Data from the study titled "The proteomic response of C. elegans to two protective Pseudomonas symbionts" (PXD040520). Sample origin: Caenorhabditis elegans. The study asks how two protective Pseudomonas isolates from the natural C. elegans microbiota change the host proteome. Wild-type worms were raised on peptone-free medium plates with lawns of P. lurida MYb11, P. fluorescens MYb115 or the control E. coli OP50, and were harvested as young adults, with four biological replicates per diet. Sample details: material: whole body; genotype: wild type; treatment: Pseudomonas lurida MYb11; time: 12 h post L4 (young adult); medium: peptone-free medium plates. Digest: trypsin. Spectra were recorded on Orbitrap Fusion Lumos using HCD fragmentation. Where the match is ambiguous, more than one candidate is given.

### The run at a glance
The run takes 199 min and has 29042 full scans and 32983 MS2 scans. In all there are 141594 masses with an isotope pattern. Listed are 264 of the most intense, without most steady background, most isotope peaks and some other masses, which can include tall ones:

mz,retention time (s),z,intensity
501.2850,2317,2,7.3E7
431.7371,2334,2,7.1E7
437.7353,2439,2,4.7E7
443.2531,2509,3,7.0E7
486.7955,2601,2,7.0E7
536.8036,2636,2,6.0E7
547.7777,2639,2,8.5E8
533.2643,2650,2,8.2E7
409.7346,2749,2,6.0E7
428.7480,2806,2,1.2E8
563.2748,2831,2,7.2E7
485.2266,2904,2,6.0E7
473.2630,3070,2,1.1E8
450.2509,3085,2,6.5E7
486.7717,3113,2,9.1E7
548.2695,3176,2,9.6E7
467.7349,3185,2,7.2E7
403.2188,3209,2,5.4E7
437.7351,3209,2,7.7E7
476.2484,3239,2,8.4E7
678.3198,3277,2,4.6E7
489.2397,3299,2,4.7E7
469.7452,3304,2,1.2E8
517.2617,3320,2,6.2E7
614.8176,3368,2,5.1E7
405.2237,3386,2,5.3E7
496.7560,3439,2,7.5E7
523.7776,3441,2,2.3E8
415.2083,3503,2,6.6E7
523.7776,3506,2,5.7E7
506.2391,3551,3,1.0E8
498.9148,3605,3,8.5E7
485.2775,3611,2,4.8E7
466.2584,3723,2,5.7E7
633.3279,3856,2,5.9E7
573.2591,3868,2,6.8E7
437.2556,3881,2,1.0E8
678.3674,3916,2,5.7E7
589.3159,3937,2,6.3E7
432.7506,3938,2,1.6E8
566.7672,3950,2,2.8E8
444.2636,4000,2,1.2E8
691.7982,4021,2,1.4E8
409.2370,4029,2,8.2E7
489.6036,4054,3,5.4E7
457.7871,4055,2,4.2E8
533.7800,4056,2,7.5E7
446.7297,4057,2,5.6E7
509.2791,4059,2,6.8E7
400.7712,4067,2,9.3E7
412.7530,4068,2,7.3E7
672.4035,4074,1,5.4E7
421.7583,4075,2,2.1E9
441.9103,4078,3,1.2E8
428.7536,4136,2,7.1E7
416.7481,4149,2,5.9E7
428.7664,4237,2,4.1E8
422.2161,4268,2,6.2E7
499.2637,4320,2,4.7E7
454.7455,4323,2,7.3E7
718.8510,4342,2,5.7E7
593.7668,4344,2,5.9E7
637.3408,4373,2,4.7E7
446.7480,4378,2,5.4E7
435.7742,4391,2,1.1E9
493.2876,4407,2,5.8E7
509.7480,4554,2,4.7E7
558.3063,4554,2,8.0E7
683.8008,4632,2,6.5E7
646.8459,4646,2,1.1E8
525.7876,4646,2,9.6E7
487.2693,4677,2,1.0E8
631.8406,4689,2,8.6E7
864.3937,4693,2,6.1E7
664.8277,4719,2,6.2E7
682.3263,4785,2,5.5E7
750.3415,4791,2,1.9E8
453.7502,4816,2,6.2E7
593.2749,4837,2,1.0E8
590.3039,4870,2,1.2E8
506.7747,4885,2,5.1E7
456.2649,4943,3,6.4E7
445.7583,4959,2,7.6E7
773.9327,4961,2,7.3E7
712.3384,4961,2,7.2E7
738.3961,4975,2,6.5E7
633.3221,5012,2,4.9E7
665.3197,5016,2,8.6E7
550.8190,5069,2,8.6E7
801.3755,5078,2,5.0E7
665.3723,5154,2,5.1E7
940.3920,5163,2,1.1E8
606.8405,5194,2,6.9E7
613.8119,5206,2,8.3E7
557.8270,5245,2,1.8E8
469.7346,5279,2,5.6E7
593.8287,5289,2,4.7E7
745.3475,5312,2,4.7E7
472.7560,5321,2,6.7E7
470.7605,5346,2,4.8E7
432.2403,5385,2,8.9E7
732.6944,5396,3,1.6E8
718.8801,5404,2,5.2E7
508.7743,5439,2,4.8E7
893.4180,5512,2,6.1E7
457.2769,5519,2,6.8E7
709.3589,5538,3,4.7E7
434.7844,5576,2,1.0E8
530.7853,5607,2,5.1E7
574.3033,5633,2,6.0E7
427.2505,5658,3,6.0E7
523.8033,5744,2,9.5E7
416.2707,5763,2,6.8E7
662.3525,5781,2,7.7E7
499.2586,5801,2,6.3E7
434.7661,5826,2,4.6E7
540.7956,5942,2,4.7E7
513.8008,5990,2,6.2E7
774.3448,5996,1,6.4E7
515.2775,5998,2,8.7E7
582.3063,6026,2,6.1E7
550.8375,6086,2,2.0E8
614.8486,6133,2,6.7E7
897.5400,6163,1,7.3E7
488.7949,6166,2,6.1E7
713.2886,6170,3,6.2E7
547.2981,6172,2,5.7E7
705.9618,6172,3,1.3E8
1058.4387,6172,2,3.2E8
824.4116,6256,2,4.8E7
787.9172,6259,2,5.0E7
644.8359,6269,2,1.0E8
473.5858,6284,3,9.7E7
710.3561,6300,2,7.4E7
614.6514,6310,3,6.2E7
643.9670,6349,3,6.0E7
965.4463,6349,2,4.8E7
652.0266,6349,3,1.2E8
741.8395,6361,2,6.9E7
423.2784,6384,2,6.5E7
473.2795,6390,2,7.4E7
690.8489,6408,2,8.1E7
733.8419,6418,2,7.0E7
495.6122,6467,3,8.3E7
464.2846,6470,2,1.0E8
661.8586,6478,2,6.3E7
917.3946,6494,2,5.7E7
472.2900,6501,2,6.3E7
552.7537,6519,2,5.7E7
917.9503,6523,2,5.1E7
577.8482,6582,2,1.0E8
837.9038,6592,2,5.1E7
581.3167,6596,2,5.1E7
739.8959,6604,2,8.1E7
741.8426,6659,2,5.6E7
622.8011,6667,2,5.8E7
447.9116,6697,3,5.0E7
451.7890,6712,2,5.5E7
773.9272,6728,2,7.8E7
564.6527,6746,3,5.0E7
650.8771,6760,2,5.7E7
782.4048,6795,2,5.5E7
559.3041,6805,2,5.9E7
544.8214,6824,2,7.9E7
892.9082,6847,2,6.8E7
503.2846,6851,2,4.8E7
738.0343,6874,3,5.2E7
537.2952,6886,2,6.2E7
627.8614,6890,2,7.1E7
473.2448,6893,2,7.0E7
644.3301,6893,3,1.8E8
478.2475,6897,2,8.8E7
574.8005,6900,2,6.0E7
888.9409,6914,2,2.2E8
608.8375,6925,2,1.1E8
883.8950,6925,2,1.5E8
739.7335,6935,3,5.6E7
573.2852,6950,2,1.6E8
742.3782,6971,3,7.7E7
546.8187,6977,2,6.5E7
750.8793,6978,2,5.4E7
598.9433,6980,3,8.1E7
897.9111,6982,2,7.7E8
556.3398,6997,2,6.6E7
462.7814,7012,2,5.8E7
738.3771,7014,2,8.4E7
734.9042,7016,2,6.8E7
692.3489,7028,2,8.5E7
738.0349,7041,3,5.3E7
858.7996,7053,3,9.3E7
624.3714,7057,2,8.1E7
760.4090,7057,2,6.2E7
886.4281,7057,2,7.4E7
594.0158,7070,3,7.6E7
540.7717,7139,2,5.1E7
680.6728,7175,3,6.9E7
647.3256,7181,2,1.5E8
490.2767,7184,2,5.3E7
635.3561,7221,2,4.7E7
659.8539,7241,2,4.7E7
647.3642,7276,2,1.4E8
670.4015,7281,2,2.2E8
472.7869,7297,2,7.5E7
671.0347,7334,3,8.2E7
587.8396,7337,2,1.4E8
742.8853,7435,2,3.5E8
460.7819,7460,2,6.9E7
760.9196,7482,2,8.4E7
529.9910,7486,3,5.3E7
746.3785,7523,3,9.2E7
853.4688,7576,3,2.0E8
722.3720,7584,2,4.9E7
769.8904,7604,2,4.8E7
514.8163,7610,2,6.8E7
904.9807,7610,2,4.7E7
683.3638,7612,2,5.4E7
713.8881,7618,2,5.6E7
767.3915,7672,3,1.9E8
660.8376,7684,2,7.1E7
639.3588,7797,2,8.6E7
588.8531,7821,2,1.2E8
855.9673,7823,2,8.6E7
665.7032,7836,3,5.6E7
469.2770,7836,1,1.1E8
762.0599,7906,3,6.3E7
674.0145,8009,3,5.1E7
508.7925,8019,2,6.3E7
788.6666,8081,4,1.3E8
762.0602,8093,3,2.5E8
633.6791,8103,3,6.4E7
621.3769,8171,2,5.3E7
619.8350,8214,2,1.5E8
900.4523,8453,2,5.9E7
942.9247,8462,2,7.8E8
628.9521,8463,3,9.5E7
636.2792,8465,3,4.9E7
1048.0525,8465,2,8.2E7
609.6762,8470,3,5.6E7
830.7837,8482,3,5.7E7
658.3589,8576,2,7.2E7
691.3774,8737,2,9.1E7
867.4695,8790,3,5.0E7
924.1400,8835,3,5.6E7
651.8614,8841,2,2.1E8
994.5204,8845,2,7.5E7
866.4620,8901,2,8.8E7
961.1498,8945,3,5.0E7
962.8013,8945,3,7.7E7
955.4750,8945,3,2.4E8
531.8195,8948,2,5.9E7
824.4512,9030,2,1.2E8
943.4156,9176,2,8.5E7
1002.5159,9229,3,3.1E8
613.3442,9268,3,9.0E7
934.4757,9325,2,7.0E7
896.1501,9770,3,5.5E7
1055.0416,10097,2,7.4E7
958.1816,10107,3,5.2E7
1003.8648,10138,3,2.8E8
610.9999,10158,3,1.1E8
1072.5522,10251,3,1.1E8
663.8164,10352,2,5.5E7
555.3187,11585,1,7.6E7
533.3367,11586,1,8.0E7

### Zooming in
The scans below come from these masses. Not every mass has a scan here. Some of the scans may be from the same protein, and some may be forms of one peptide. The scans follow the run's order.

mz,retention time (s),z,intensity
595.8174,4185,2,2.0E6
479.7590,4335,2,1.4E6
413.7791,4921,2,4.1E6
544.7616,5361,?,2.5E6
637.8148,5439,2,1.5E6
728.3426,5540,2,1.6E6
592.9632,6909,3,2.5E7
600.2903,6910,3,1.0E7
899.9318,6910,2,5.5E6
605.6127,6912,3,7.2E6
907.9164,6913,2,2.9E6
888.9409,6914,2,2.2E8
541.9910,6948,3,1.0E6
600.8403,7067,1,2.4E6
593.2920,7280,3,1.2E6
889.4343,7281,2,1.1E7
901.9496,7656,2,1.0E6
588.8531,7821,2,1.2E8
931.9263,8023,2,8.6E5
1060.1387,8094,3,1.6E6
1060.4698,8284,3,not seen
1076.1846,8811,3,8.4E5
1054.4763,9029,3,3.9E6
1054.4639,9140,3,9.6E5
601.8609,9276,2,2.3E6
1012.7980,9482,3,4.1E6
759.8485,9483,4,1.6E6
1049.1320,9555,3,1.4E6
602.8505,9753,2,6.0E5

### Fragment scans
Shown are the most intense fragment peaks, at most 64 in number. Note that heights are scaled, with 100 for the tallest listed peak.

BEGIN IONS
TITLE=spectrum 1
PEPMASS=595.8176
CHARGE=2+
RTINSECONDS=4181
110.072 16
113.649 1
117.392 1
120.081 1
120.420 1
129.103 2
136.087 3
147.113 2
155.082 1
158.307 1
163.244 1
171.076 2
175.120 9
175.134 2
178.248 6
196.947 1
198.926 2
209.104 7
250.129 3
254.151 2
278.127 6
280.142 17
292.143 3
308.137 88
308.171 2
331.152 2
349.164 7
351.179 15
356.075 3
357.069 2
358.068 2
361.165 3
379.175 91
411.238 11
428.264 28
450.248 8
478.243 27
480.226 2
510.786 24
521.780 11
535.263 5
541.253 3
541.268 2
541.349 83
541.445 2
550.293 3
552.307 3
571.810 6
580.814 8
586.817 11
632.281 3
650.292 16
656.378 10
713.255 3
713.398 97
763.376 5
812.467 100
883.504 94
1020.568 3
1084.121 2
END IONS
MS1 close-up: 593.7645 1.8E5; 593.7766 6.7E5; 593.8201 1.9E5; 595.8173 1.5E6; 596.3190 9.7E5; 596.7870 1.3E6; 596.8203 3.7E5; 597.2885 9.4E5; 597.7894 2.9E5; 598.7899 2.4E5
Interpreted peaks: 812.47 (y8) | 713.40 (y7) | 883.50 (y9) | 379.18 (b4) | 308.14 (b3) | 541.35 (y5) | 428.26 (y4) | 478.24 (b5) | 510.79 (y10++) | 280.14 (a3) | 650.29 (b7) | 110.07 (H immonium) | 351.18 (a4) | 411.24 (y4-NH3) | 586.82 (p-H2O++) | 656.38 (y6) | 175.12 (y1) | 450.25 (a5) | 209.10 (internal-HA) | 763.38 (b8) | 535.26 (b6) | 361.17 (b4-H2O) | 1020.57 (y10) | 632.28 (b7-H2O) | 308.17 (internal-HAV) | 171.08 (b2) | 254.15 (internal-PGV) | 155.08 (internal-PG)
Plausible peptides:
#1 (+26)-SGHAVGDIPGVR	moderate
Protein: Small ribosomal subunit protein uS12 (rps-23, Q19877), if the peptide is right

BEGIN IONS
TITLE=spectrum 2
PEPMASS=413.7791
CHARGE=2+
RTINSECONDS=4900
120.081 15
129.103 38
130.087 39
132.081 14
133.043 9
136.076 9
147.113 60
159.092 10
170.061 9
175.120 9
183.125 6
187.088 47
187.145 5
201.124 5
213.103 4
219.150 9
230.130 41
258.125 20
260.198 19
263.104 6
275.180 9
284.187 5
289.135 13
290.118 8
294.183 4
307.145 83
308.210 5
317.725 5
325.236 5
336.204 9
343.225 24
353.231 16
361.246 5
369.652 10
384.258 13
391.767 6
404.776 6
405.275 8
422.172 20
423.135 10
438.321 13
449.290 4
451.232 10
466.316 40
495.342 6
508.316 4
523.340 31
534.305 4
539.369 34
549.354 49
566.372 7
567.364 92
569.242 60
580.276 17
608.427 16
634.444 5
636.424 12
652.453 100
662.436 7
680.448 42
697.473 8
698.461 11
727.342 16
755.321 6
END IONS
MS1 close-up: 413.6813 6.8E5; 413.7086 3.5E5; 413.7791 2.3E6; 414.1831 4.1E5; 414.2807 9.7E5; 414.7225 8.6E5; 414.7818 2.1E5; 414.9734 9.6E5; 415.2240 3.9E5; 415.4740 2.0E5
Interpreted peaks: 652.45 (a6) | 567.36 (b5) | 147.11 (y1) | 549.35 (b5-H2O) | 680.45 (b6) | 466.32 (b4) | 130.09 (y1-NH3) | 129.10 (y1-H2O) | 539.37 (a5) | 260.20 (y2) | 353.23 (b3) | 438.32 (a4) | 336.20 (b3-NH3) | 275.18 (b5-H2O++) | 662.44 (b6-H2O) | 404.78 (p-H2O++) | 361.25 (y3) | 325.24 (a3) | 284.19 (b5++) | 449.29 (b4-NH3)
Plausible peptides:
#1 VPRLTIK	strong
Protein: Prion-like-(Q/N-rich)-domain-bearing protein (pqn-15, P91094)

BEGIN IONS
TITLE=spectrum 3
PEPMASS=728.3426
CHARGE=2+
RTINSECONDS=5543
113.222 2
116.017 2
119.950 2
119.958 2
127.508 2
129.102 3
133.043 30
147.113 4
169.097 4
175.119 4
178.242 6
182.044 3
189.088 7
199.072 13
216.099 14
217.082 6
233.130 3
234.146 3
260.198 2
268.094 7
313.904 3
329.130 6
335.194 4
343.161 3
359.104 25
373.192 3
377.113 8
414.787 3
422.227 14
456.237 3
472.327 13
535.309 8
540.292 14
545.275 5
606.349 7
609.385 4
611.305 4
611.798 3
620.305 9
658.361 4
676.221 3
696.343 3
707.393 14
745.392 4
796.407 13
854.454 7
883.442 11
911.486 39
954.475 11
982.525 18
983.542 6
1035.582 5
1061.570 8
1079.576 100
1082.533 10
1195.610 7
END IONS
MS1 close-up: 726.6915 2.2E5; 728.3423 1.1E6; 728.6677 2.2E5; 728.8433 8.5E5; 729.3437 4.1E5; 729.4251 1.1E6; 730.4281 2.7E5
Interpreted peaks: 1079.58 (y11) | 911.49 (y9) | 133.04 (C(cam) immonium) | 359.10 (b3-H2O) | 982.53 (y10) | 422.23 (y4) | 540.29 (y11++) | 707.39 (y7) | 199.07 (b2-H2O) | 620.31 (y12++) | 377.11 (b3) | 535.31 (y5) | 1061.57 (y11-H2O) | 189.09 (a2) | 854.45 (y8) | 606.35 (y6) | 329.13 (internal-C(cam)PA) | 217.08 (b2) | 545.28 (internal-PAGFTA) | 335.19 (y3) | 169.10 (internal-PA) | 611.31 (y12-H2O++) | 147.11 (y1) | 611.80 (y12-NH3++) | 129.10 (y1-H2O) | 234.15 (y2)
Plausible peptides:
#1 DTC(cam)PAGFTALSTSK	very strong
Protein: Cubilin (clec-41, P90732)

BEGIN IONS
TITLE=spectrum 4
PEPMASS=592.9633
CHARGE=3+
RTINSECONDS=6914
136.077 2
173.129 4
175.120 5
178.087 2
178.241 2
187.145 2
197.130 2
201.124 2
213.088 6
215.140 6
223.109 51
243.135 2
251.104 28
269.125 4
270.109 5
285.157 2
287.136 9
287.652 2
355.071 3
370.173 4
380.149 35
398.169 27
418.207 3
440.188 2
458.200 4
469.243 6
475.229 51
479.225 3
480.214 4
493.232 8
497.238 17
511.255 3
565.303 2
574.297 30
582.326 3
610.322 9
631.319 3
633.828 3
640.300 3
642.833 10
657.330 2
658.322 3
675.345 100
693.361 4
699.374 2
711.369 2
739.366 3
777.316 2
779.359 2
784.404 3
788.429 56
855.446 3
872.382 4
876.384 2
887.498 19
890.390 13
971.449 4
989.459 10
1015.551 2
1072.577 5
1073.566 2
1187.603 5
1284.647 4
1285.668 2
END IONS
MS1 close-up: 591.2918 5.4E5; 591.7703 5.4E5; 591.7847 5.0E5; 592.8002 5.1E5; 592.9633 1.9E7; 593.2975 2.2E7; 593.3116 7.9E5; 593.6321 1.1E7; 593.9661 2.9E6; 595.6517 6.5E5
Interpreted peaks: 675.35 (y6) | 788.43 (y7) | 475.23 (y4) | 223.11 (a2) | 380.15 (b3) | 574.30 (y5) | 251.10 (b2) | 398.17 (internal-PDGQ) | 887.50 (y8) | 497.24 (internal-PDGQV) | 890.39 (b8) | 642.83 (y12++) | 989.46 (b9) | 610.32 (internal-PDGQVI) | 287.14 (y2-NH3) | 493.23 (b4) | 215.14 (internal-IT) | 213.09 (internal-PD) | 1072.58 (y10) | 270.11 (internal-PDG) | 175.12 (y1) | 1187.60 (y11) | 872.38 (b8-H2O) | 173.13 (internal-TV-CO) | 1284.65 (y12) | 971.45 (b9-H2O) | 458.20 (y4-NH3) | 633.83 (y12-H2O++) | 418.21 (y3) | 658.32 (y6-NH3) | 287.65 (y5++) | 187.15 (internal-IT-CO) | 699.37 (y13++) | 201.12 (internal-TV) | 1015.55 (y9) | 136.08 (Y immonium) | 285.16 (internal-GQV) | 243.14 (internal-EL) | 197.13 (internal-IT-H2O) | 657.33 (y6-H2O)
Plausible peptides:
#1 SYELPDGQVITVGNER	very strong
Protein: Actin-1 (act-1, P0DM41) (or a close relative)

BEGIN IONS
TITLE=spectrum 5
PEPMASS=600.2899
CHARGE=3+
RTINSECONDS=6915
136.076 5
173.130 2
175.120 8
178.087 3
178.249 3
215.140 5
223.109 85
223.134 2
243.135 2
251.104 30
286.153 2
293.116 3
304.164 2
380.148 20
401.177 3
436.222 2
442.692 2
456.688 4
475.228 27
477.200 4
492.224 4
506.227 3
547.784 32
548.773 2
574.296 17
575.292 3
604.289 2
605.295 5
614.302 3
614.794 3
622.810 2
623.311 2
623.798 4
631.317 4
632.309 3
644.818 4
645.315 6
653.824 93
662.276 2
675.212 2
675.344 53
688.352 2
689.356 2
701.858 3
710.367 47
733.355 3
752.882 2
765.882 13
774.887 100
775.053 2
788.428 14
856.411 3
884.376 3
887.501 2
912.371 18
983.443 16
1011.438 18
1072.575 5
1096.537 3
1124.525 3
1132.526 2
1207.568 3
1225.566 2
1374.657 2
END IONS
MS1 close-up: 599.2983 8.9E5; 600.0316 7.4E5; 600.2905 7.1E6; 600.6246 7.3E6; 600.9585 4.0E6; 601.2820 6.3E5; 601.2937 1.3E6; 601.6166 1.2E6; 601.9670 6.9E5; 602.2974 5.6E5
Against scan 4, the neutral mass is about 21.98 Da heavier. Recurring here: scan 4's b3, y1, y4, y5, y6, y7, y8 and y10. Shifted by that mass, divided by the ion's charge: scan 4's b8 to 912.37, b9 to 1011.44, y12++ to 653.82, y13++ to 710.37.
Interpreted peaks: 774.89 (y14++) | 653.82 (y12++) | 223.11 (a2) | 675.34 (y6) | 710.37 (y13++) | 251.10 (b2) | 475.23 (y4) | 380.15 (b3) | 912.37 (b8) | 1011.44 (b9) | 574.30 (y5) | 983.44 (a9) | 788.43 (y7) | 765.88 (y14-H2O++) | 175.12 (y1) | 645.32 (y12-NH3++) | 136.08 (Y immonium) | 605.30 (y11++) | 1072.58 (y10) | 215.14 (internal-IT) | 477.20 (internal-ELPD(na)) | 644.82 (y12-H2O++) | 293.12 (internal-YE) | 701.86 (y13-NH3++) | 1096.54 (a10) | 1124.53 (b10) | 884.38 (a8) | 401.18 (y3-NH3) | 1207.57 (b11-H2O) | 856.41 (y15++) | 1225.57 (b11) | 304.16 (y2) | 887.50 (y8) | 243.14 (internal-EL) | 286.15 (y2-H2O)
Plausible peptides:
#1 SYELPDGQVITVGNER, carrying a sodium ion in place of a proton (+21.982 Da) at an undetermined site	strong
Protein: Actin-1 (act-1, P0DM41) (or a close relative)

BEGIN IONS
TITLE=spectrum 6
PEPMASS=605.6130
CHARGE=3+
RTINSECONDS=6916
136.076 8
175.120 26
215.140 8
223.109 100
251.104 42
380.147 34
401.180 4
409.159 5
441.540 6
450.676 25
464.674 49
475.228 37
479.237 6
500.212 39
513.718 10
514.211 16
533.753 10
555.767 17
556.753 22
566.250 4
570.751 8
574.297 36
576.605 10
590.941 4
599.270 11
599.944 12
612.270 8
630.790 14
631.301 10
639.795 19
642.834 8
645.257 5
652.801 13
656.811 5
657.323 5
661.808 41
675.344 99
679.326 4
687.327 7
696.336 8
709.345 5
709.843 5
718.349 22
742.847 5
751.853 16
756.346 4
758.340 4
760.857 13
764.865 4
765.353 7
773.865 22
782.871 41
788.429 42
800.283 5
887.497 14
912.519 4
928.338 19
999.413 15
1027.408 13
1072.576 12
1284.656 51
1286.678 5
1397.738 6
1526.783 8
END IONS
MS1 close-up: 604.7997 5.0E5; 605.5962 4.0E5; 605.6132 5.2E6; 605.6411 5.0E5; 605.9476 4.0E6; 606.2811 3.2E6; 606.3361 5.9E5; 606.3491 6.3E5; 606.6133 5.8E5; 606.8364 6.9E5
Relative to scan 4, the neutral mass is about 37.95 Da heavier. Shared peaks include scan 4's y4, y5, y6, y7, y8, y10, y12 and y12++. Moved by the same mass: scan 4's b8 to 928.34, b9 to 1027.41.
Interpreted peaks: 223.11 (a2) | 675.34 (y6) | 1284.66 (y12) | 251.10 (b2) | 788.43 (y7) | 782.87 (y14++) | 475.23 (y4) | 574.30 (y5) | 175.12 (y1) | 773.87 (y14-H2O++) | 928.34 (b8) | 999.41 (a9) | 887.50 (y8) | 1027.41 (b9) | 1072.58 (y10) | 599.94 (p-NH3+++) | 576.61 (y15+++) | 136.08 (Y immonium) | 215.14 (internal-IT) | 642.83 (y12++) | 1397.74 (y13) | 800.28 (b7) | 401.18 (y3-NH3)
Plausible peptides:
#1 SYELPDGQVITVGNER, carrying a calcium ion in place of two protons (+37.947 Da) at an undetermined site	strong
Protein: Actin-1 (act-1, P0DM41) (or a close relative)

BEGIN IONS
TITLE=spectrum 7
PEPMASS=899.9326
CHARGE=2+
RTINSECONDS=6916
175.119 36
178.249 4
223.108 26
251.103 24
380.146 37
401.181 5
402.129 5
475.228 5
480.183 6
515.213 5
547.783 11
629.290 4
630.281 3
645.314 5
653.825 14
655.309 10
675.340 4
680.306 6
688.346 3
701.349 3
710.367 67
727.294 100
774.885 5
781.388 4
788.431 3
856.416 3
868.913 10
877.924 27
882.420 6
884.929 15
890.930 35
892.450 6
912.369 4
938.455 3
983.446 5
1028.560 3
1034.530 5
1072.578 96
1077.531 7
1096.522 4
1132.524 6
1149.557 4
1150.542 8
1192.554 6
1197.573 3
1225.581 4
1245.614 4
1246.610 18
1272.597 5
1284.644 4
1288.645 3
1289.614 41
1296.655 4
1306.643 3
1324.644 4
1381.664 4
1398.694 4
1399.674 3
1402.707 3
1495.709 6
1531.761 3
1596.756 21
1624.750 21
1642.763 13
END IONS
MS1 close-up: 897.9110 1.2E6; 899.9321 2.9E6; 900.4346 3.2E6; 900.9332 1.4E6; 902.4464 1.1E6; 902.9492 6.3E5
Same neutral mass as scan 5, at another charge and at about the same time. A modification may sit on another residue here, which would move the fragments between the two sites. Shared peaks include that scan's b11, y1, y4, y6, y7, y10, y14++ and y15++.
Interpreted peaks: 727.29 (b6) | 1072.58 (y10) | 175.12 (y1) | 890.93 (p-H2O++) | 223.11 (a2) | 251.10 (b2) | 1624.75 (b15) | 1596.76 (a15) | 1495.71 (b14) | 402.13 (b3) | 774.89 (y14++) | 475.23 (y4) | 401.18 (y3-NH3) | 515.21 (b4) | 1296.66 (a12) | 675.34 (y6) | 912.37 (b8) | 1381.66 (b13) | 1324.64 (b12) | 1225.58 (b11) | 1284.64 (y12) | 1531.76 (y14-NH3) | 1197.57 (a11) | 788.43 (y7) | 1306.64 (b12-H2O) | 856.42 (y15++)
Plausible peptides:
#1 SYELPDGQVITVGNER with a sodium ion in place of a proton (+21.982 Da) (unlocalised)	strong
Protein: Actin-1 (act-1, P0DM41) (or a close relative)

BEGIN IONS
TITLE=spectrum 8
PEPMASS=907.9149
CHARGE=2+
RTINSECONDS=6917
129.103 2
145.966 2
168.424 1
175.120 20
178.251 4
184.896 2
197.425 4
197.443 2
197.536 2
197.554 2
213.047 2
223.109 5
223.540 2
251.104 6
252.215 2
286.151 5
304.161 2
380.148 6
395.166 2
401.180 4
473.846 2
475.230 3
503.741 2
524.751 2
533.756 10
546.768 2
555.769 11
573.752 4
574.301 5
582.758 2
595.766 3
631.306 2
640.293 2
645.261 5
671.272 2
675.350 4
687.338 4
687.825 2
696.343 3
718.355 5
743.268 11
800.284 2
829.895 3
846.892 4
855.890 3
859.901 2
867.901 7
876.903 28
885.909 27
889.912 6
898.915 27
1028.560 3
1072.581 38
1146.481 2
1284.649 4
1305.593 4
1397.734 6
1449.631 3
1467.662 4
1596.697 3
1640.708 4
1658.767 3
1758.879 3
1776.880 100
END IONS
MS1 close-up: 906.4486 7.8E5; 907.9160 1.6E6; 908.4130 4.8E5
The same neutral mass as scan 6, at another charge and at about the same time. Shared peaks include that scan's b7, y1, y4, y5, y6, y10, y12 and y13.
Interpreted peaks: 1072.58 (y10) | 898.92 (p-H2O++) | 175.12 (y1) | 743.27 (b6) | 1397.73 (y13) | 251.10 (b2) | 286.15 (y2-H2O) | 223.11 (a2) | 574.30 (y5) | 401.18 (y3-NH3) | 675.35 (y6) | 1640.71 (b15) | 1284.65 (y12) | 475.23 (y4) | 855.89 (y15-NH3++) | 800.28 (b7) | 304.16 (y2)
Plausible peptides:
#1 SYELPDGQVITVGNER, carrying a calcium ion in place of two protons (+37.947 Da) at an undetermined site	strong
Protein: Actin-1 (act-1, P0DM41) (or a close relative)

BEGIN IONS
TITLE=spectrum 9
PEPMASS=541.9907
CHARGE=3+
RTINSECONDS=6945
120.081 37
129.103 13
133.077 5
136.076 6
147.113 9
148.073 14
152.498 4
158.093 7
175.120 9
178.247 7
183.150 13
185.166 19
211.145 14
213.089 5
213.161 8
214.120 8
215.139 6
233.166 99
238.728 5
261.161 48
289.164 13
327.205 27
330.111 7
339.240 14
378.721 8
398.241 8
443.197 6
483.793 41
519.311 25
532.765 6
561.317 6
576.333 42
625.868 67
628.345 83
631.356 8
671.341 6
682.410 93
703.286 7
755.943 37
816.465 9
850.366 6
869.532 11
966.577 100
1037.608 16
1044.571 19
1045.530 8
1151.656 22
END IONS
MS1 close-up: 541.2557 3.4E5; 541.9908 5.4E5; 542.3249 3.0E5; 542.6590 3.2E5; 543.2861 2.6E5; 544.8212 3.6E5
Interpreted peaks: 966.58 (y8) | 233.17 (a2) | 682.41 (y12++) | 628.35 (y5) | 625.87 (y11++) | 261.16 (b2) | 576.33 (y10++) | 483.79 (y8++) | 755.94 (y13++) | 120.08 (F immonium) | 327.21 (internal-IVN) | 519.31 (y9++) | 1151.66 (y10) | 185.17 (internal-IV-CO) | 1037.61 (y9) | 339.24 (internal-PLK) | 211.15 (internal-PL) | 183.15 (internal-PL-CO) | 289.16 (y2) | 869.53 (y7) | 175.12 (y1) | 398.24 (internal-IVNA) | 214.12 (internal-VN) | 213.16 (internal-IV) | 378.72 (y6++) | 158.09 (y1-NH3)
Plausible peptides:
#1 LFIVNAPLKPIENR	very strong
Protein: BAAT/acyl-CoA thioester hydrolase protein (C31H5.6, B3WFZ3)

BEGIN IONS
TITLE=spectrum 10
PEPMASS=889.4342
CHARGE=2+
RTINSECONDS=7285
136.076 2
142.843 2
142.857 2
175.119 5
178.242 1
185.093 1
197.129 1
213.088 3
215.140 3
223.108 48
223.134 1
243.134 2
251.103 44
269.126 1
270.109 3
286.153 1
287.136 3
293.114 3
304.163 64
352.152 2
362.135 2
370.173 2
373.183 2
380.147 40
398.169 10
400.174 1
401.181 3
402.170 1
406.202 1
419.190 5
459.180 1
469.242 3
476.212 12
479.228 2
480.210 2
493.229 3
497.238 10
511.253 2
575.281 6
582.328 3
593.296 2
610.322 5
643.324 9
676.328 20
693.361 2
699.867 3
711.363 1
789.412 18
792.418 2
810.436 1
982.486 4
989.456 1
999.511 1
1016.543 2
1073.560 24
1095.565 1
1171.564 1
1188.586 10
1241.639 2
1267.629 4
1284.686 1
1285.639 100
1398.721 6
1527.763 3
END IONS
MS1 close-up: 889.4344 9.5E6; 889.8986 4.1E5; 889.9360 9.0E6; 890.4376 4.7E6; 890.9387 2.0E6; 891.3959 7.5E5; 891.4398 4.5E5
Against scan 4, this peptide measures about 0.99 Da heavier. Recurring here: that scan's b2, b3, b4, b9 and y1. Shifted by that mass: that scan's y3 to 419.19, y4 to 476.21, y5 to 575.28, y6 to 676.33, y7 to 789.41.
Interpreted peaks: 1285.64 (y12) | 304.16 (y2) | 223.11 (a2) | 251.10 (b2) | 380.15 (b3) | 1073.56 (y10) | 676.33 (y6) | 789.41 (y7) | 476.21 (y4) | 1188.59 (y11) | 398.17 (internal-PDGQ) | 497.24 (internal-PDGQV) | 643.32 (y12++) | 1398.72 (y13) | 575.28 (y5) | 175.12 (y1) | 610.32 (internal-PDGQVI) | 419.19 (y3) | 1267.63 (y12-H2O) | 699.87 (y13++) | 287.14 (y2-NH3) | 270.11 (internal-PDG) | 213.09 (internal-PD) | 401.18 (y3-H2O) | 293.11 (internal-YE) | 215.14 (internal-IT) | 1527.76 (y14) | 493.23 (b4) | 362.14 (b3-H2O) | 352.15 (a3) | 1016.54 (y9) | 136.08 (Y immonium) | 243.13 (internal-EL) | 1171.56 (y11-NH3) | 989.46 (b9) | 185.09 (internal-PD-CO) | 459.18 (y4-NH3) | 406.20 (internal-YEL) | 999.51 (y9-NH3) | 286.15 (y2-H2O) | 197.13 (internal-IT-H2O)
Plausible peptides:
#1 SYELPDGQVITVGN(deam)ER	very strong
Protein: Actin-1 (act-1, P0DM41) (or a close relative)

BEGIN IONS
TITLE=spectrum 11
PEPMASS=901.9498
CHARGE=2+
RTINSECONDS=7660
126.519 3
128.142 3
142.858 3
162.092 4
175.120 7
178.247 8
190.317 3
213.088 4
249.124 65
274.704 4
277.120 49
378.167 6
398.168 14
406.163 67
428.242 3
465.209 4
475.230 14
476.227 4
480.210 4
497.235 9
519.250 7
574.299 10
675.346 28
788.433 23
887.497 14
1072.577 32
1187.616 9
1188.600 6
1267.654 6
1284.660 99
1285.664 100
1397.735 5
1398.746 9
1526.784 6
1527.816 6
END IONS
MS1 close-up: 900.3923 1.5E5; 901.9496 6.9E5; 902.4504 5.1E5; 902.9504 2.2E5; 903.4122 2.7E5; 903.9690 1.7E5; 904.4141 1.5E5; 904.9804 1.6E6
Relative to scan 4, this peptide measures about 26.02 Da heavier. The peaks in common include scan 4's y4, y5, y6, y7, y8, y10, y11 and y12. Moved by the same mass: scan 4's b2 to 277.12, b3 to 406.16, b4 to 519.25.
Interpreted peaks: 1285.66 (y12 isotope) | 1284.66 (y12) | 406.16 (b3) | 249.12 (a2) | 277.12 (b2) | 1072.58 (y10) | 675.35 (y6) | 788.43 (y7) | 887.50 (y8) | 475.23 (y4) | 398.17 (internal-PDGQ) | 574.30 (y5) | 497.24 (internal-PDGQV) | 1187.62 (y11) | 519.25 (b4) | 175.12 (y1) | 378.17 (a3) | 1267.65 (y12-NH3) | 1526.78 (y14) | 1397.74 (y13) | 213.09 (internal-PD)
Plausible peptides:
#1 (+26)-SYELPDGQVITVGNER	moderate
Protein: Actin-1 (act-1, P0DM41) (or a close relative), if the peptide is right

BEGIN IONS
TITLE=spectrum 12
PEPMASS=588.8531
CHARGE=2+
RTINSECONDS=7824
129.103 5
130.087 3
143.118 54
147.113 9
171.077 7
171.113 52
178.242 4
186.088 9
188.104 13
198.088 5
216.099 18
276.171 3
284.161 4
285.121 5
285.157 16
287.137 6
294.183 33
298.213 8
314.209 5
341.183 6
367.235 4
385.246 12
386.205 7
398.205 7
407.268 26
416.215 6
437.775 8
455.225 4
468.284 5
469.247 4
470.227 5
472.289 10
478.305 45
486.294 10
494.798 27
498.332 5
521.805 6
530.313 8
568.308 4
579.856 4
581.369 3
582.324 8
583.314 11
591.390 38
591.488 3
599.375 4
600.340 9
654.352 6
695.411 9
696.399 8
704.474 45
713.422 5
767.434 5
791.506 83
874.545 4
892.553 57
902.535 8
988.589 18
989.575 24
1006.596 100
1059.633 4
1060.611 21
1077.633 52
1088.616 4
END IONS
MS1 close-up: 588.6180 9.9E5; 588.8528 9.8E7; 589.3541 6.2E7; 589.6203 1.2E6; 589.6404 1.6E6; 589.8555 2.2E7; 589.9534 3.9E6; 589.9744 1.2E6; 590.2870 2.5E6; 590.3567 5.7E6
Interpreted peaks: 1006.60 (y9) | 791.51 (y7) | 892.55 (y8) | 143.12 (a2) | 1077.63 (y10) | 171.11 (b2) | 478.31 (y4) | 704.47 (y6) | 591.39 (y5) | 294.18 (y2) | 494.80 (y9-H2O++) | 407.27 (y3) | 989.58 (y9-NH3) | 1060.61 (y10-NH3) | 988.59 (y9-H2O) | 216.10 (internal-NT) | 285.16 (b3) | 188.10 (internal-NT-CO) | 385.25 (internal-SLIA) | 147.11 (y1) | 186.09 (internal-AN) | 437.78 (y8-H2O++) | 530.31 (y10-H2O++) | 298.21 (internal-LIA) | 386.21 (b4) | 416.22 (internal-NTSL) | 287.14 (internal-ANT) | 314.21 (internal-SLI) | 198.09 (internal-NT-H2O) | 129.10 (y1-H2O) | 455.23 (b5-H2O) | 1059.63 (y10-H2O) | 874.55 (y8-H2O) | 579.86 (p-H2O++) | 568.31 (b6-H2O) | 276.17 (y2-H2O) | 130.09 (y1-NH3)
Plausible peptides:
#1 VANTSLIALFK	very strong
Protein: Small ribosomal subunit protein uS12 (rps-23, Q19877)

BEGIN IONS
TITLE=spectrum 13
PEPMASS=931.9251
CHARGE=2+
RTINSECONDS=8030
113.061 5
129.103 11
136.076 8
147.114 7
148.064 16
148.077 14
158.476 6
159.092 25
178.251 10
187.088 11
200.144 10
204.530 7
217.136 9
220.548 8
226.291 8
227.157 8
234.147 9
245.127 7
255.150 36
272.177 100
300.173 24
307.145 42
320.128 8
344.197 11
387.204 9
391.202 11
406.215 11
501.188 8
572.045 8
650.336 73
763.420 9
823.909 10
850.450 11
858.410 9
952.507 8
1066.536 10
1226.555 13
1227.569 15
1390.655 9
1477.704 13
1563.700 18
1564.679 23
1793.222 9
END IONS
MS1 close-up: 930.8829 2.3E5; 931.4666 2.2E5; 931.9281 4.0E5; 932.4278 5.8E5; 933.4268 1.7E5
Interpreted peaks: 272.18 (a2) | 650.34 (y5) | 307.15 (y2) | 159.09 (W immonium) | 300.17 (b2) | 1563.70 (y13) | 1226.56 (y10) | 129.10 (y1-H2O) | 406.22 (y3) | 344.20 (internal-PFV) | 850.45 (y7) | 1066.54 (y9) | 387.20 (b3) | 763.42 (y6) | 136.08 (Y immonium) | 147.11 (y1)
Plausible peptides:
#1 WISSYC(cam)DTSLPFVC(cam)K	very strong
Protein: Cubilin (clec-41, P90732)

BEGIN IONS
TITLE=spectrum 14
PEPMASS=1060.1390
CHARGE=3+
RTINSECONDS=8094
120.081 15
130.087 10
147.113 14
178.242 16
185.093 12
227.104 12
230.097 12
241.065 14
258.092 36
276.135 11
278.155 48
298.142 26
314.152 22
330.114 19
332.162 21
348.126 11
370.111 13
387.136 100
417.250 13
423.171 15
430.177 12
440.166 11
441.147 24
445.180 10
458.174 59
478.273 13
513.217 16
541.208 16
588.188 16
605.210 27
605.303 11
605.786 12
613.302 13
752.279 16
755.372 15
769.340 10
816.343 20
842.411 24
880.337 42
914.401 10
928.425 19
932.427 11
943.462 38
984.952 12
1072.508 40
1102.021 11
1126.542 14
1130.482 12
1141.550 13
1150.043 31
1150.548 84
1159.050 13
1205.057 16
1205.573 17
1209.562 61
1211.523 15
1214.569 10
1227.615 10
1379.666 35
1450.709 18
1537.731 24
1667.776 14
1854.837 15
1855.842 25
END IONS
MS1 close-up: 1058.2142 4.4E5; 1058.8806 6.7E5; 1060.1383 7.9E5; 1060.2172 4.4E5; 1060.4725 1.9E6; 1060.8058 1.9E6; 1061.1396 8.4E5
Interpreted peaks: 387.14 (b3) | 1209.56 (y10) | 458.17 (b4) | 278.16 (y2) | 880.34 (b7) | 1072.51 (y9) | 943.46 (y8) | 258.09 (b2) | 1379.67 (y12) | 1150.04 (y21++) | 605.21 (b5) | 298.14 (internal-PEA) | 1855.84 (y17 isotope) | 842.41 (y7) | 1537.73 (y14) | 314.15 (internal-PSF-H2O) | 332.16 (internal-PSF) | 816.34 (b7-CH4SO) | 330.11 (internal-EAM(ox)-H2O) | 1450.71 (y13) | 1205.57 (y22-NH3++) | 1205.06 (y22-H2O++) | 541.21 (b5-CH4SO) | 752.28 (b6) | 1854.84 (y17) | 423.17 (internal-M(ox)FQ) | 120.08 (F immonium) | 755.37 (y6) | 147.11 (y1) | 478.27 (y4) | 230.10 (a2) | 430.18 (a4) | 185.09 (internal-PS) | 227.10 (internal-PE) | 348.13 (internal-EAM(ox)) | 276.14 (internal-FQ) | 440.17 (b4-H2O) | 445.18 (internal-PEAM(ox)) | 130.09 (y1-NH3)
Plausible peptides:
#1 C(cam)PEAM(ox)FQPSFLGMESAGIHETSYNSIMK	very strong
Protein: Actin-1 (act-1, P0DM41)

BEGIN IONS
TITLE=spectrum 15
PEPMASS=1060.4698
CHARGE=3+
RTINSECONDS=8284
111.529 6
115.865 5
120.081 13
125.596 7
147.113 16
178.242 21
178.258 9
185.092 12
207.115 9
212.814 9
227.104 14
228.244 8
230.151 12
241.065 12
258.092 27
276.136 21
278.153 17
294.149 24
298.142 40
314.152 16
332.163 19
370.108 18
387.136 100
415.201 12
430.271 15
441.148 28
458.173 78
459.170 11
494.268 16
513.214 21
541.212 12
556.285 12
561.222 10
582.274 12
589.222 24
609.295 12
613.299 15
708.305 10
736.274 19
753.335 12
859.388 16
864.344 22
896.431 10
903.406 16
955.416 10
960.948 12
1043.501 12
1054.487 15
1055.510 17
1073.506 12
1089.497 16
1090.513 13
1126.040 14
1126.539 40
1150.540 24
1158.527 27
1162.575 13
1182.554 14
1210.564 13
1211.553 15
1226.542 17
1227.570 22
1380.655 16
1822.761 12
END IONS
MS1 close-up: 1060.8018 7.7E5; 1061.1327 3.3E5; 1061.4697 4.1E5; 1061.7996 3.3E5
Against scan 14, the neutral mass is about 0.99 Da heavier. Shared peaks include that scan's b2, b3, b4 and y1.
Interpreted peaks: 387.14 (b3) | 458.17 (b4) | 1126.54 (y21-CH4SO++) | 298.14 (internal-PEA) | 258.09 (b2) | 1158.53 (y21++) | 294.15 (y2) | 589.22 (b5) | 864.34 (b7) | 736.27 (b6) | 332.16 (internal-PSF) | 1226.54 (y10) | 859.39 (y7) | 1089.50 (y9) | 147.11 (y1) | 314.15 (internal-PSF-H2O) | 494.27 (y4) | 1054.49 (p-H2O+++) | 430.27 (y4-CH4SO) | 120.08 (F immonium) | 609.30 (y5) | 1822.76 (b17-H2O) | 230.15 (y2-CH4SO) | 561.22 (a5)
Plausible peptides:
#1 C(cam)PEAMFQPSFLGMESAGIHETSYN(deam)SIM(ox)K	strong
Protein: Actin-1 (act-1, P0DM41)

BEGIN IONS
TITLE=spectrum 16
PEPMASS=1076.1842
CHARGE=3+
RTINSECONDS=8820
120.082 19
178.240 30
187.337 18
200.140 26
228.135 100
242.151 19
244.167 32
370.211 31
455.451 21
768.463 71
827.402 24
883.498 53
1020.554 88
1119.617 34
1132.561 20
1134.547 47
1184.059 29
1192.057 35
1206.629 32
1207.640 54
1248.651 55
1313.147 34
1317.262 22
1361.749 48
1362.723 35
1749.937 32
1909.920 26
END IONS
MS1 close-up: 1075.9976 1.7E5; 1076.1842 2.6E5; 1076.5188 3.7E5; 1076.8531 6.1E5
Interpreted peaks: 228.14 (b2) | 1020.55 (y10) | 768.46 (y8) | 1248.65 (y12) | 883.50 (y9) | 1361.75 (y13) | 1134.55 (y20++) | 1192.06 (y21++) | 1119.62 (y11) | 244.17 (y2) | 370.21 (y4-H2O) | 1909.92 (y17) | 200.14 (a2) | 242.15 (y5-H2O++) | 120.08 (F immonium)
Plausible peptides:
#1 INLDFGAIDTEQC(cam)C(cam)DIIEVHDGPLLGSPK	strong
Protein: Cubilin (clec-41, P90732)

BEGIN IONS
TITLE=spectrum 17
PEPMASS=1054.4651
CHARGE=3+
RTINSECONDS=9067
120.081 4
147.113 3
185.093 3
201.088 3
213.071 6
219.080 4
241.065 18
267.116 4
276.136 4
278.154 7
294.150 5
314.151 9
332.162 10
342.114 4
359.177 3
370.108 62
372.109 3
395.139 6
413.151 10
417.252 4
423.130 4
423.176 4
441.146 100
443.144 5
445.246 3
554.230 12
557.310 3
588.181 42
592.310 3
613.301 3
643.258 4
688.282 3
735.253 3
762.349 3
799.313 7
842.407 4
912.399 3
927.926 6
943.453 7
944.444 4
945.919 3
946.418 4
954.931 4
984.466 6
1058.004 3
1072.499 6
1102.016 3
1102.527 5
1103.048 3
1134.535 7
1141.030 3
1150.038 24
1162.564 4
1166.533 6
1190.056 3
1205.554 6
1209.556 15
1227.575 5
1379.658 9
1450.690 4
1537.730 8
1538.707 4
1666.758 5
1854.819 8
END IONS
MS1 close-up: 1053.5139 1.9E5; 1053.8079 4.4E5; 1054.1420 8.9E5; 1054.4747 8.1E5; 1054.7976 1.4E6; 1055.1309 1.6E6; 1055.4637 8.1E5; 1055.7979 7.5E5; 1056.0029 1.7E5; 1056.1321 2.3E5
Relative to scan 14, this peptide measures about 17.02 Da lighter. Shared peaks include scan 14's y8, y9, y10, y12, y13, y14, y17 and y21++. Moved by the same mass: that scan's b2 to 241.07, b3 to 370.11, b4 to 441.15, b5 to 588.18, b6 to 735.25.
Interpreted peaks: 441.15 (b4) | 370.11 (b3) | 588.18 (b5) | 1150.04 (y21++) | 241.07 (b2) | 1209.56 (y10) | 332.16 (internal-PSF) | 413.15 (a4) | 1379.66 (y12) | 314.15 (internal-PSF-H2O) | 1854.82 (y17) | 1537.73 (y14) | 943.45 (y8) | 278.15 (y2) | 799.31 (b7-CH4SO) | 984.47 (y18++) | 213.07 (a2) | 1205.55 (y22-NH3++) | 1072.50 (y9) | 927.93 (y17++) | 1666.76 (y15) | 842.41 (y7) | 342.11 (a3) | 276.14 (internal-FQ) | 1450.69 (y13) | 423.13 (b4-H2O) | 219.08 (internal-AM(ox)) | 120.08 (F immonium) | 201.09 (internal-EA) | 1058.00 (y19++) | 1141.03 (y21-H2O++) | 185.09 (internal-PS) | 735.25 (b6) | 445.25 (internal-PSFL) | 592.31 (y5) | 147.11 (y1)
Plausible peptides:
#1 C(pyrocam)PEAM(ox)FQPSFLGMESAGIHETSYNSIMK	moderate
Protein: Actin-1 (act-1, P0DM41), if the peptide is right

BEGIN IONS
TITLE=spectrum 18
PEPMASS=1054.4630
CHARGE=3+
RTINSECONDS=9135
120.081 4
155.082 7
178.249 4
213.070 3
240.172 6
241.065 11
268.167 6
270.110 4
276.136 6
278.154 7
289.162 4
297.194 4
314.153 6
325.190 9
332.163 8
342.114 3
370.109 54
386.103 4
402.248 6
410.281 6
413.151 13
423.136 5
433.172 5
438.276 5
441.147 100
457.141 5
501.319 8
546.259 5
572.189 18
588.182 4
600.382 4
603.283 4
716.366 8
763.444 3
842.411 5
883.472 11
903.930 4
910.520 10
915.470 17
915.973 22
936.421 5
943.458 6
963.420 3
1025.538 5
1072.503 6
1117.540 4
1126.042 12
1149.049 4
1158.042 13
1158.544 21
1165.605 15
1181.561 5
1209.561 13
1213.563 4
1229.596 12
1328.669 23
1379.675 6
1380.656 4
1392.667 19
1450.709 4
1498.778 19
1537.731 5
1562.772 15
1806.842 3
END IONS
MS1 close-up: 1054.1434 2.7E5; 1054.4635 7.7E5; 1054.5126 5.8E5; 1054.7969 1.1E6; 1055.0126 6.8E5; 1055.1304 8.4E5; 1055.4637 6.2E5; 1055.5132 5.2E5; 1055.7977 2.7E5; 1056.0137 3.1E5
Interpreted peaks: 441.15 (b4) | 370.11 (b3) | 1158.54 (y21++ isotope) | 572.19 (b5) | 1158.04 (y21++) | 413.15 (a4) | 1209.56 (y10) | 1126.04 (y21-CH4SO++) | 241.07 (b2) | 332.16 (internal-PSF) | 278.15 (y2) | 943.46 (y8) | 1072.50 (y9) | 276.14 (internal-FQ) | 1379.68 (y12) | 314.15 (internal-PSF-H2O) | 1537.73 (y14) | 842.41 (y7) | 423.14 (b4-H2O) | 1450.71 (y13) | 1213.56 (y22-NH3++) | 1149.05 (y21-H2O++) | 120.08 (F immonium) | 213.07 (a2) | 342.11 (a3) | 1806.84 (y17-CH4SO)
Plausible peptides:
#1 C(pyrocam)PEAMFQPSFLGM(ox)ESAGIHETSYNSIMK	very weak
Protein: Actin-1 (act-1, P0DM41), if the peptide is right

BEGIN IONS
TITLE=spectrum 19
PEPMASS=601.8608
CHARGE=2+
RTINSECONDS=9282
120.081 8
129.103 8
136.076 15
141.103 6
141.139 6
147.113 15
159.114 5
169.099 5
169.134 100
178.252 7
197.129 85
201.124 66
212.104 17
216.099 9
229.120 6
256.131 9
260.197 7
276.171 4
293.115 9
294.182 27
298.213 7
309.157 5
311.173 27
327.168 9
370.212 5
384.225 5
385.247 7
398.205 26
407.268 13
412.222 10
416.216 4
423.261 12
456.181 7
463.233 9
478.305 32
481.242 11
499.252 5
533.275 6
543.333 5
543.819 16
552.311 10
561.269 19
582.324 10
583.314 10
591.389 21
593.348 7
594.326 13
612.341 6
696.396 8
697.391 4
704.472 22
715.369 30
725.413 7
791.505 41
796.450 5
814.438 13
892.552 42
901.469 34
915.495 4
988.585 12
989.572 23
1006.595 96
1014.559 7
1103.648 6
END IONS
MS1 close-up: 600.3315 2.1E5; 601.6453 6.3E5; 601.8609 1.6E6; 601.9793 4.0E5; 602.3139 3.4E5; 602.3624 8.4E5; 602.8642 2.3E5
Against scan 12, this peptide measures about 26.02 Da heavier. Shared peaks include scan 12's y2, y3, y4, y5, y6, y7, y8 and y9. Moved by the same mass: that scan's b2 to 197.13, b3 to 311.17, b4 to 412.22.
Interpreted peaks: 169.13 (a2) | 1006.60 (y9) | 197.13 (b2) | 201.12 (internal-SL) | 892.55 (y8) | 791.51 (y7) | 478.31 (y4) | 294.18 (y2) | 311.17 (b3) | 989.57 (y9-NH3) | 704.47 (y6) | 591.39 (y5) | 147.11 (y1) | 407.27 (y3) | 594.33 (b6-H2O) | 988.59 (y9-H2O) | 481.24 (b5-H2O) | 412.22 (b4) | 216.10 (internal-NT) | 129.10 (y1-H2O) | 120.08 (F immonium) | 385.25 (internal-SLIA) | 593.35 (p-NH3++) | 298.21 (internal-LIA) | 612.34 (b6) | 499.25 (b5) | 384.23 (a4) | 276.17 (y2-H2O) | 416.22 (internal-NTSL)
Plausible peptides:
#1 (+26)-VANTSLIALFK	moderate
Protein: Small ribosomal subunit protein uS12 (rps-23, Q19877), if the peptide is right

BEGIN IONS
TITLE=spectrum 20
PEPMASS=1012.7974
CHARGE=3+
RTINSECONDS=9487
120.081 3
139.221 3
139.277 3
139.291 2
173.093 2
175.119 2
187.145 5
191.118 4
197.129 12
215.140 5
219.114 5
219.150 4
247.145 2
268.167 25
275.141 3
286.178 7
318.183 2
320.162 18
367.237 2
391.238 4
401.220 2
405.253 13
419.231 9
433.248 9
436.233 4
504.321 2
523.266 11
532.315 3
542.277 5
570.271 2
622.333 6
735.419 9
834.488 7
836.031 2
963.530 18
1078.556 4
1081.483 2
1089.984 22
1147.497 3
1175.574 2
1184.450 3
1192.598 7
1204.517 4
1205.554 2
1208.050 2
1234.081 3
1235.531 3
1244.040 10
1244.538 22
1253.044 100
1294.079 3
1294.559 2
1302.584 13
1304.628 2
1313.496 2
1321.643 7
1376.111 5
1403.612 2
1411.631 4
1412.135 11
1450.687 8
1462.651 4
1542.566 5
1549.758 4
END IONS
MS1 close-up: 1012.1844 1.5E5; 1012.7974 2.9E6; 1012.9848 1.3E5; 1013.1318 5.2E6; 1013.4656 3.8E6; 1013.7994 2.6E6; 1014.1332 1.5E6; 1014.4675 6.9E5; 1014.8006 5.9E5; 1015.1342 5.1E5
Interpreted peaks: 1253.04 (y22++) | 268.17 (b3-H2O) | 1244.54 (y22-NH3++) | 320.16 (internal-TAF) | 963.53 (y9) | 1302.58 (y23++) | 405.25 (a4) | 197.13 (b2-H2O) | 1412.14 (y25++ isotope) | 523.27 (y5) | 1244.04 (y22-H2O++) | 735.42 (y7) | 433.25 (b4) | 419.23 (internal-TAFV) | 1450.69 (y13) | 286.18 (b3) | 1321.64 (y12) | 834.49 (y8) | 1192.60 (y11) | 622.33 (y6) | 187.15 (a2) | 1376.11 (y24++) | 215.14 (b2) | 219.11 (internal-AF) | 1078.56 (y10) | 1204.52 (y21++) | 1549.76 (y14) | 219.15 (internal-FV-CO) | 1411.63 (y25++) | 436.23 (y4) | 191.12 (internal-AF-CO) | 120.08 (F immonium) | 1294.08 (y23-NH3++) | 1147.50 (y20++) | 532.32 (b5) | 173.09 (internal-TA) | 318.18 (internal-AFV) | 247.15 (internal-FV) | 175.12 (y1) | 1175.57 (y11-NH3) | 1304.63 (y12-NH3) | 504.32 (a5)
Plausible peptides:
#1 ITAFVPNDGC(cam)LNFVEENDEVLVSGFGR, carrying a potassium ion in place of a proton (+37.956 Da) at an undetermined site	strong
Protein: Small ribosomal subunit protein uS12 (rps-23, Q19877)

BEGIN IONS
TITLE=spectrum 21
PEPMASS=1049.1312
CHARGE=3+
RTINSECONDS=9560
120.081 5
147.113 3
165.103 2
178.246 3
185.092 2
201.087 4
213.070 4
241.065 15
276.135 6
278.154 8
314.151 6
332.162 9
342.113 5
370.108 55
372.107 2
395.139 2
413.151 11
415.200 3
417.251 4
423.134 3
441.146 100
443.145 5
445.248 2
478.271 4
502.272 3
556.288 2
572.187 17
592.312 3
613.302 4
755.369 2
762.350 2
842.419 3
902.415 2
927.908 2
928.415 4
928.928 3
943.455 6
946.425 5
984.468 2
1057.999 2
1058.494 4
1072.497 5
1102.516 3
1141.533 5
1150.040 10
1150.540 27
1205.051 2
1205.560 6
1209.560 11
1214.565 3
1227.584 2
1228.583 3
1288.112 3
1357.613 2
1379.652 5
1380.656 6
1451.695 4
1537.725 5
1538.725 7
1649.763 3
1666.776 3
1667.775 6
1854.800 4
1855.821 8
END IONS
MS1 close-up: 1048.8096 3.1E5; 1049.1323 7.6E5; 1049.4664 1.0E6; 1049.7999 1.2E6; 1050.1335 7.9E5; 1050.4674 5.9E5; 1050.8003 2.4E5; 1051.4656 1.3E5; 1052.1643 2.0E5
Against scan 14, the neutral mass is about 33.02 Da lighter. Recurring here: scan 14's y6, y7, y8, y9, y10, y12, y14 and y21++. Shifted by that mass: that scan's b5 to 572.19.
Interpreted peaks: 441.15 (b4) | 370.11 (b3) | 1150.54 (y21++ isotope) | 572.19 (b5) | 241.07 (b2) | 413.15 (a4) | 1209.56 (y10) | 1150.04 (y21++) | 332.16 (internal-PSF) | 278.15 (y2) | 1538.73 (y14 isotope) | 1205.56 (y22-NH3++) | 314.15 (internal-PSF-H2O) | 943.46 (y8) | 1380.66 (y12 isotope) | 276.14 (internal-FQ) | 1537.73 (y14) | 1379.65 (y12) | 1072.50 (y9) | 1141.53 (y21-NH3++) | 342.11 (a3) | 120.08 (F immonium) | 928.42 (y17++ isotope) | 478.27 (y4) | 201.09 (internal-EA) | 213.07 (a2) | 1058.49 (y19++ isotope) | 423.13 (b4-H2O) | 592.31 (y5) | 842.42 (y7) | 1649.76 (y15-NH3) | 147.11 (y1) | 1666.78 (y15) | 927.91 (y17++) | 445.25 (internal-PSFL) | 984.47 (y18++) | 1205.05 (y22-H2O++) | 1058.00 (y19++) | 185.09 (internal-PS) | 755.37 (y6)
Plausible peptides:
#1 C(pyrocam)PEAMFQPSFLGMESAGIHETSYNSIMK	moderate
Protein: Actin-1 (act-1, P0DM41), if the peptide is right

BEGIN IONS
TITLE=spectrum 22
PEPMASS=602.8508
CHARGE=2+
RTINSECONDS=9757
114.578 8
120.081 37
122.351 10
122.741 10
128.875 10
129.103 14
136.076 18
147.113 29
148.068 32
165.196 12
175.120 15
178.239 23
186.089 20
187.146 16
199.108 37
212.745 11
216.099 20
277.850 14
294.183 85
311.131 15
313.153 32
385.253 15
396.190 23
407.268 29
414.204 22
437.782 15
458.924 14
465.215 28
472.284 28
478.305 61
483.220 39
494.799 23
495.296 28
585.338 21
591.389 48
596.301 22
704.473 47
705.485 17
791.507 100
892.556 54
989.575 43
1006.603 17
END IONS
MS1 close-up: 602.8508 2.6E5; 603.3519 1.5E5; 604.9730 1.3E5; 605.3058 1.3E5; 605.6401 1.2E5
Against scan 12, this peptide measures about 28.00 Da heavier. The peaks in common include scan 12's y2, y3, y4, y5, y6, y7, y8 and y9. Moved by the same mass: scan 12's b2 to 199.11, b3 to 313.15, b4 to 414.20.
Interpreted peaks: 791.51 (y7) | 294.18 (y2) | 478.31 (y4) | 892.56 (y8) | 591.39 (y5) | 704.47 (y6) | 989.58 (y9-NH3) | 483.22 (b5-H2O) | 120.08 (F immonium) | 199.11 (b2) | 313.15 (b3) | 147.11 (y1) | 407.27 (y3) | 495.30 (y9-H2O++ isotope) | 396.19 (b4-H2O) | 494.80 (y9-H2O++) | 596.30 (b6-H2O) | 414.20 (b4) | 186.09 (internal-AN) | 216.10 (internal-NT) | 1006.60 (y9) | 129.10 (y1-H2O)
Plausible peptides:
#1 (fo)-VANTSLIALFK	strong
Protein: Small ribosomal subunit protein uS12 (rps-23, Q19877)

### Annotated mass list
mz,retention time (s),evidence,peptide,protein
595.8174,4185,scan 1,(+26)-SGHAVGDIPGVR (uncertain),"rps-23, if the peptide is right"
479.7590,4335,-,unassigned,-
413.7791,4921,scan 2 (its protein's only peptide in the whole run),VPRLTIK,pqn-15 (rests on one peptide)
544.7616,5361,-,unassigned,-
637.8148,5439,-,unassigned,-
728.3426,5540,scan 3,DTC(cam)PAGFTALSTSK,clec-41
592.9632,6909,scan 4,SYELPDGQVITVGNER,act-1 (or a close relative)
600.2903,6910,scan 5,"SYELPDGQVITVGNER, carrying a sodium ion in place of a proton (+21.982 Da) at an undetermined site",act-1 (or a close relative)
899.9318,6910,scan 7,SYELPDGQVITVGNER with a sodium ion in place of a proton (+21.982 Da) (unlocalised),act-1 (or a close relative)
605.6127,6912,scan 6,SYELPDGQVITVGNER + a calcium ion in place of two protons (+37.947 Da) (site open),act-1 (or a close relative)
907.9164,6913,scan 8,SYELPDGQVITVGNER + a calcium ion in place of two protons (+37.947 Da) (site open),act-1 (or a close relative)
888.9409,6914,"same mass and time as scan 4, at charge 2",SYELPDGQVITVGNER,act-1 (or a close relative)
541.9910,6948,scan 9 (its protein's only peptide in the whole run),LFIVNAPLKPIENR,C31H5.6 (rests on one peptide)
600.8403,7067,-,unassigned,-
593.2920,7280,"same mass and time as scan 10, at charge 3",SYELPDGQVITVGN(deam)ER,act-1 (or a close relative)
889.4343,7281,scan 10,SYELPDGQVITVGN(deam)ER,act-1 (or a close relative)
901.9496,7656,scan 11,(+26)-SYELPDGQVITVGNER (uncertain),"act-1 (or a close relative), if the peptide is right"
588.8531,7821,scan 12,VANTSLIALFK,rps-23
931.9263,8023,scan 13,WISSYC(cam)DTSLPFVC(cam)K,clec-41
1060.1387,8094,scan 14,C(cam)PEAM(ox)FQPSFLGMESAGIHETSYNSIMK,act-1
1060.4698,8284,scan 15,C(cam)PEAMFQPSFLGMESAGIHETSYN(deam)SIM(ox)K,act-1
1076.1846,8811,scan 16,INLDFGAIDTEQC(cam)C(cam)DIIEVHDGPLLGSPK,clec-41
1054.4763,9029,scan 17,C(pyrocam)PEAM(ox)FQPSFLGMESAGIHETSYNSIMK (uncertain),"act-1, if the peptide is right"
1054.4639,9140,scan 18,C(pyrocam)PEAMFQPSFLGM(ox)ESAGIHETSYNSIMK (only a guess),"act-1, if the peptide is right"
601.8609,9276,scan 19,(+26)-VANTSLIALFK (uncertain),"rps-23, if the peptide is right"
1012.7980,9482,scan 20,ITAFVPNDGC(cam)LNFVEENDEVLVSGFGR + a potassium ion in place of a proton (+37.956 Da) (site open),rps-23
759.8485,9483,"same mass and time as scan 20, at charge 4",ITAFVPNDGC(cam)LNFVEENDEVLVSGFGR with a potassium ion in place of a proton (+37.956 Da) (unlocalised),rps-23
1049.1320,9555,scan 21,C(pyrocam)PEAMFQPSFLGMESAGIHETSYNSIMK (uncertain),"act-1, if the peptide is right"
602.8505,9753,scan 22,(fo)-VANTSLIALFK,rps-23

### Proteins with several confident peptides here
- Scans 3, 13 and 16: 3 peptides of Cubilin (clec-41, P90732). These scans cover residues 18-31, 267-281 and 473-501 of its 545 residues.
- Scans 4, 5, 6, 7, 8, 10, 14 and 15: 2 peptides of Actin-1 (act-1, P0DM41). These scans cover residues 240-255 and 258-285 of its 376 residues. 1 of the peptides could also come from a close relative. Scans 11, 17, 18 and 21 may belong here too.
- Scans 12, 20 and 22: 2 peptides of Small ribosomal subunit protein uS12 (rps-23, Q19877). These scans cover residues 81-107 and 125-135 of its 143 residues. Scans 1 and 19 may belong here too.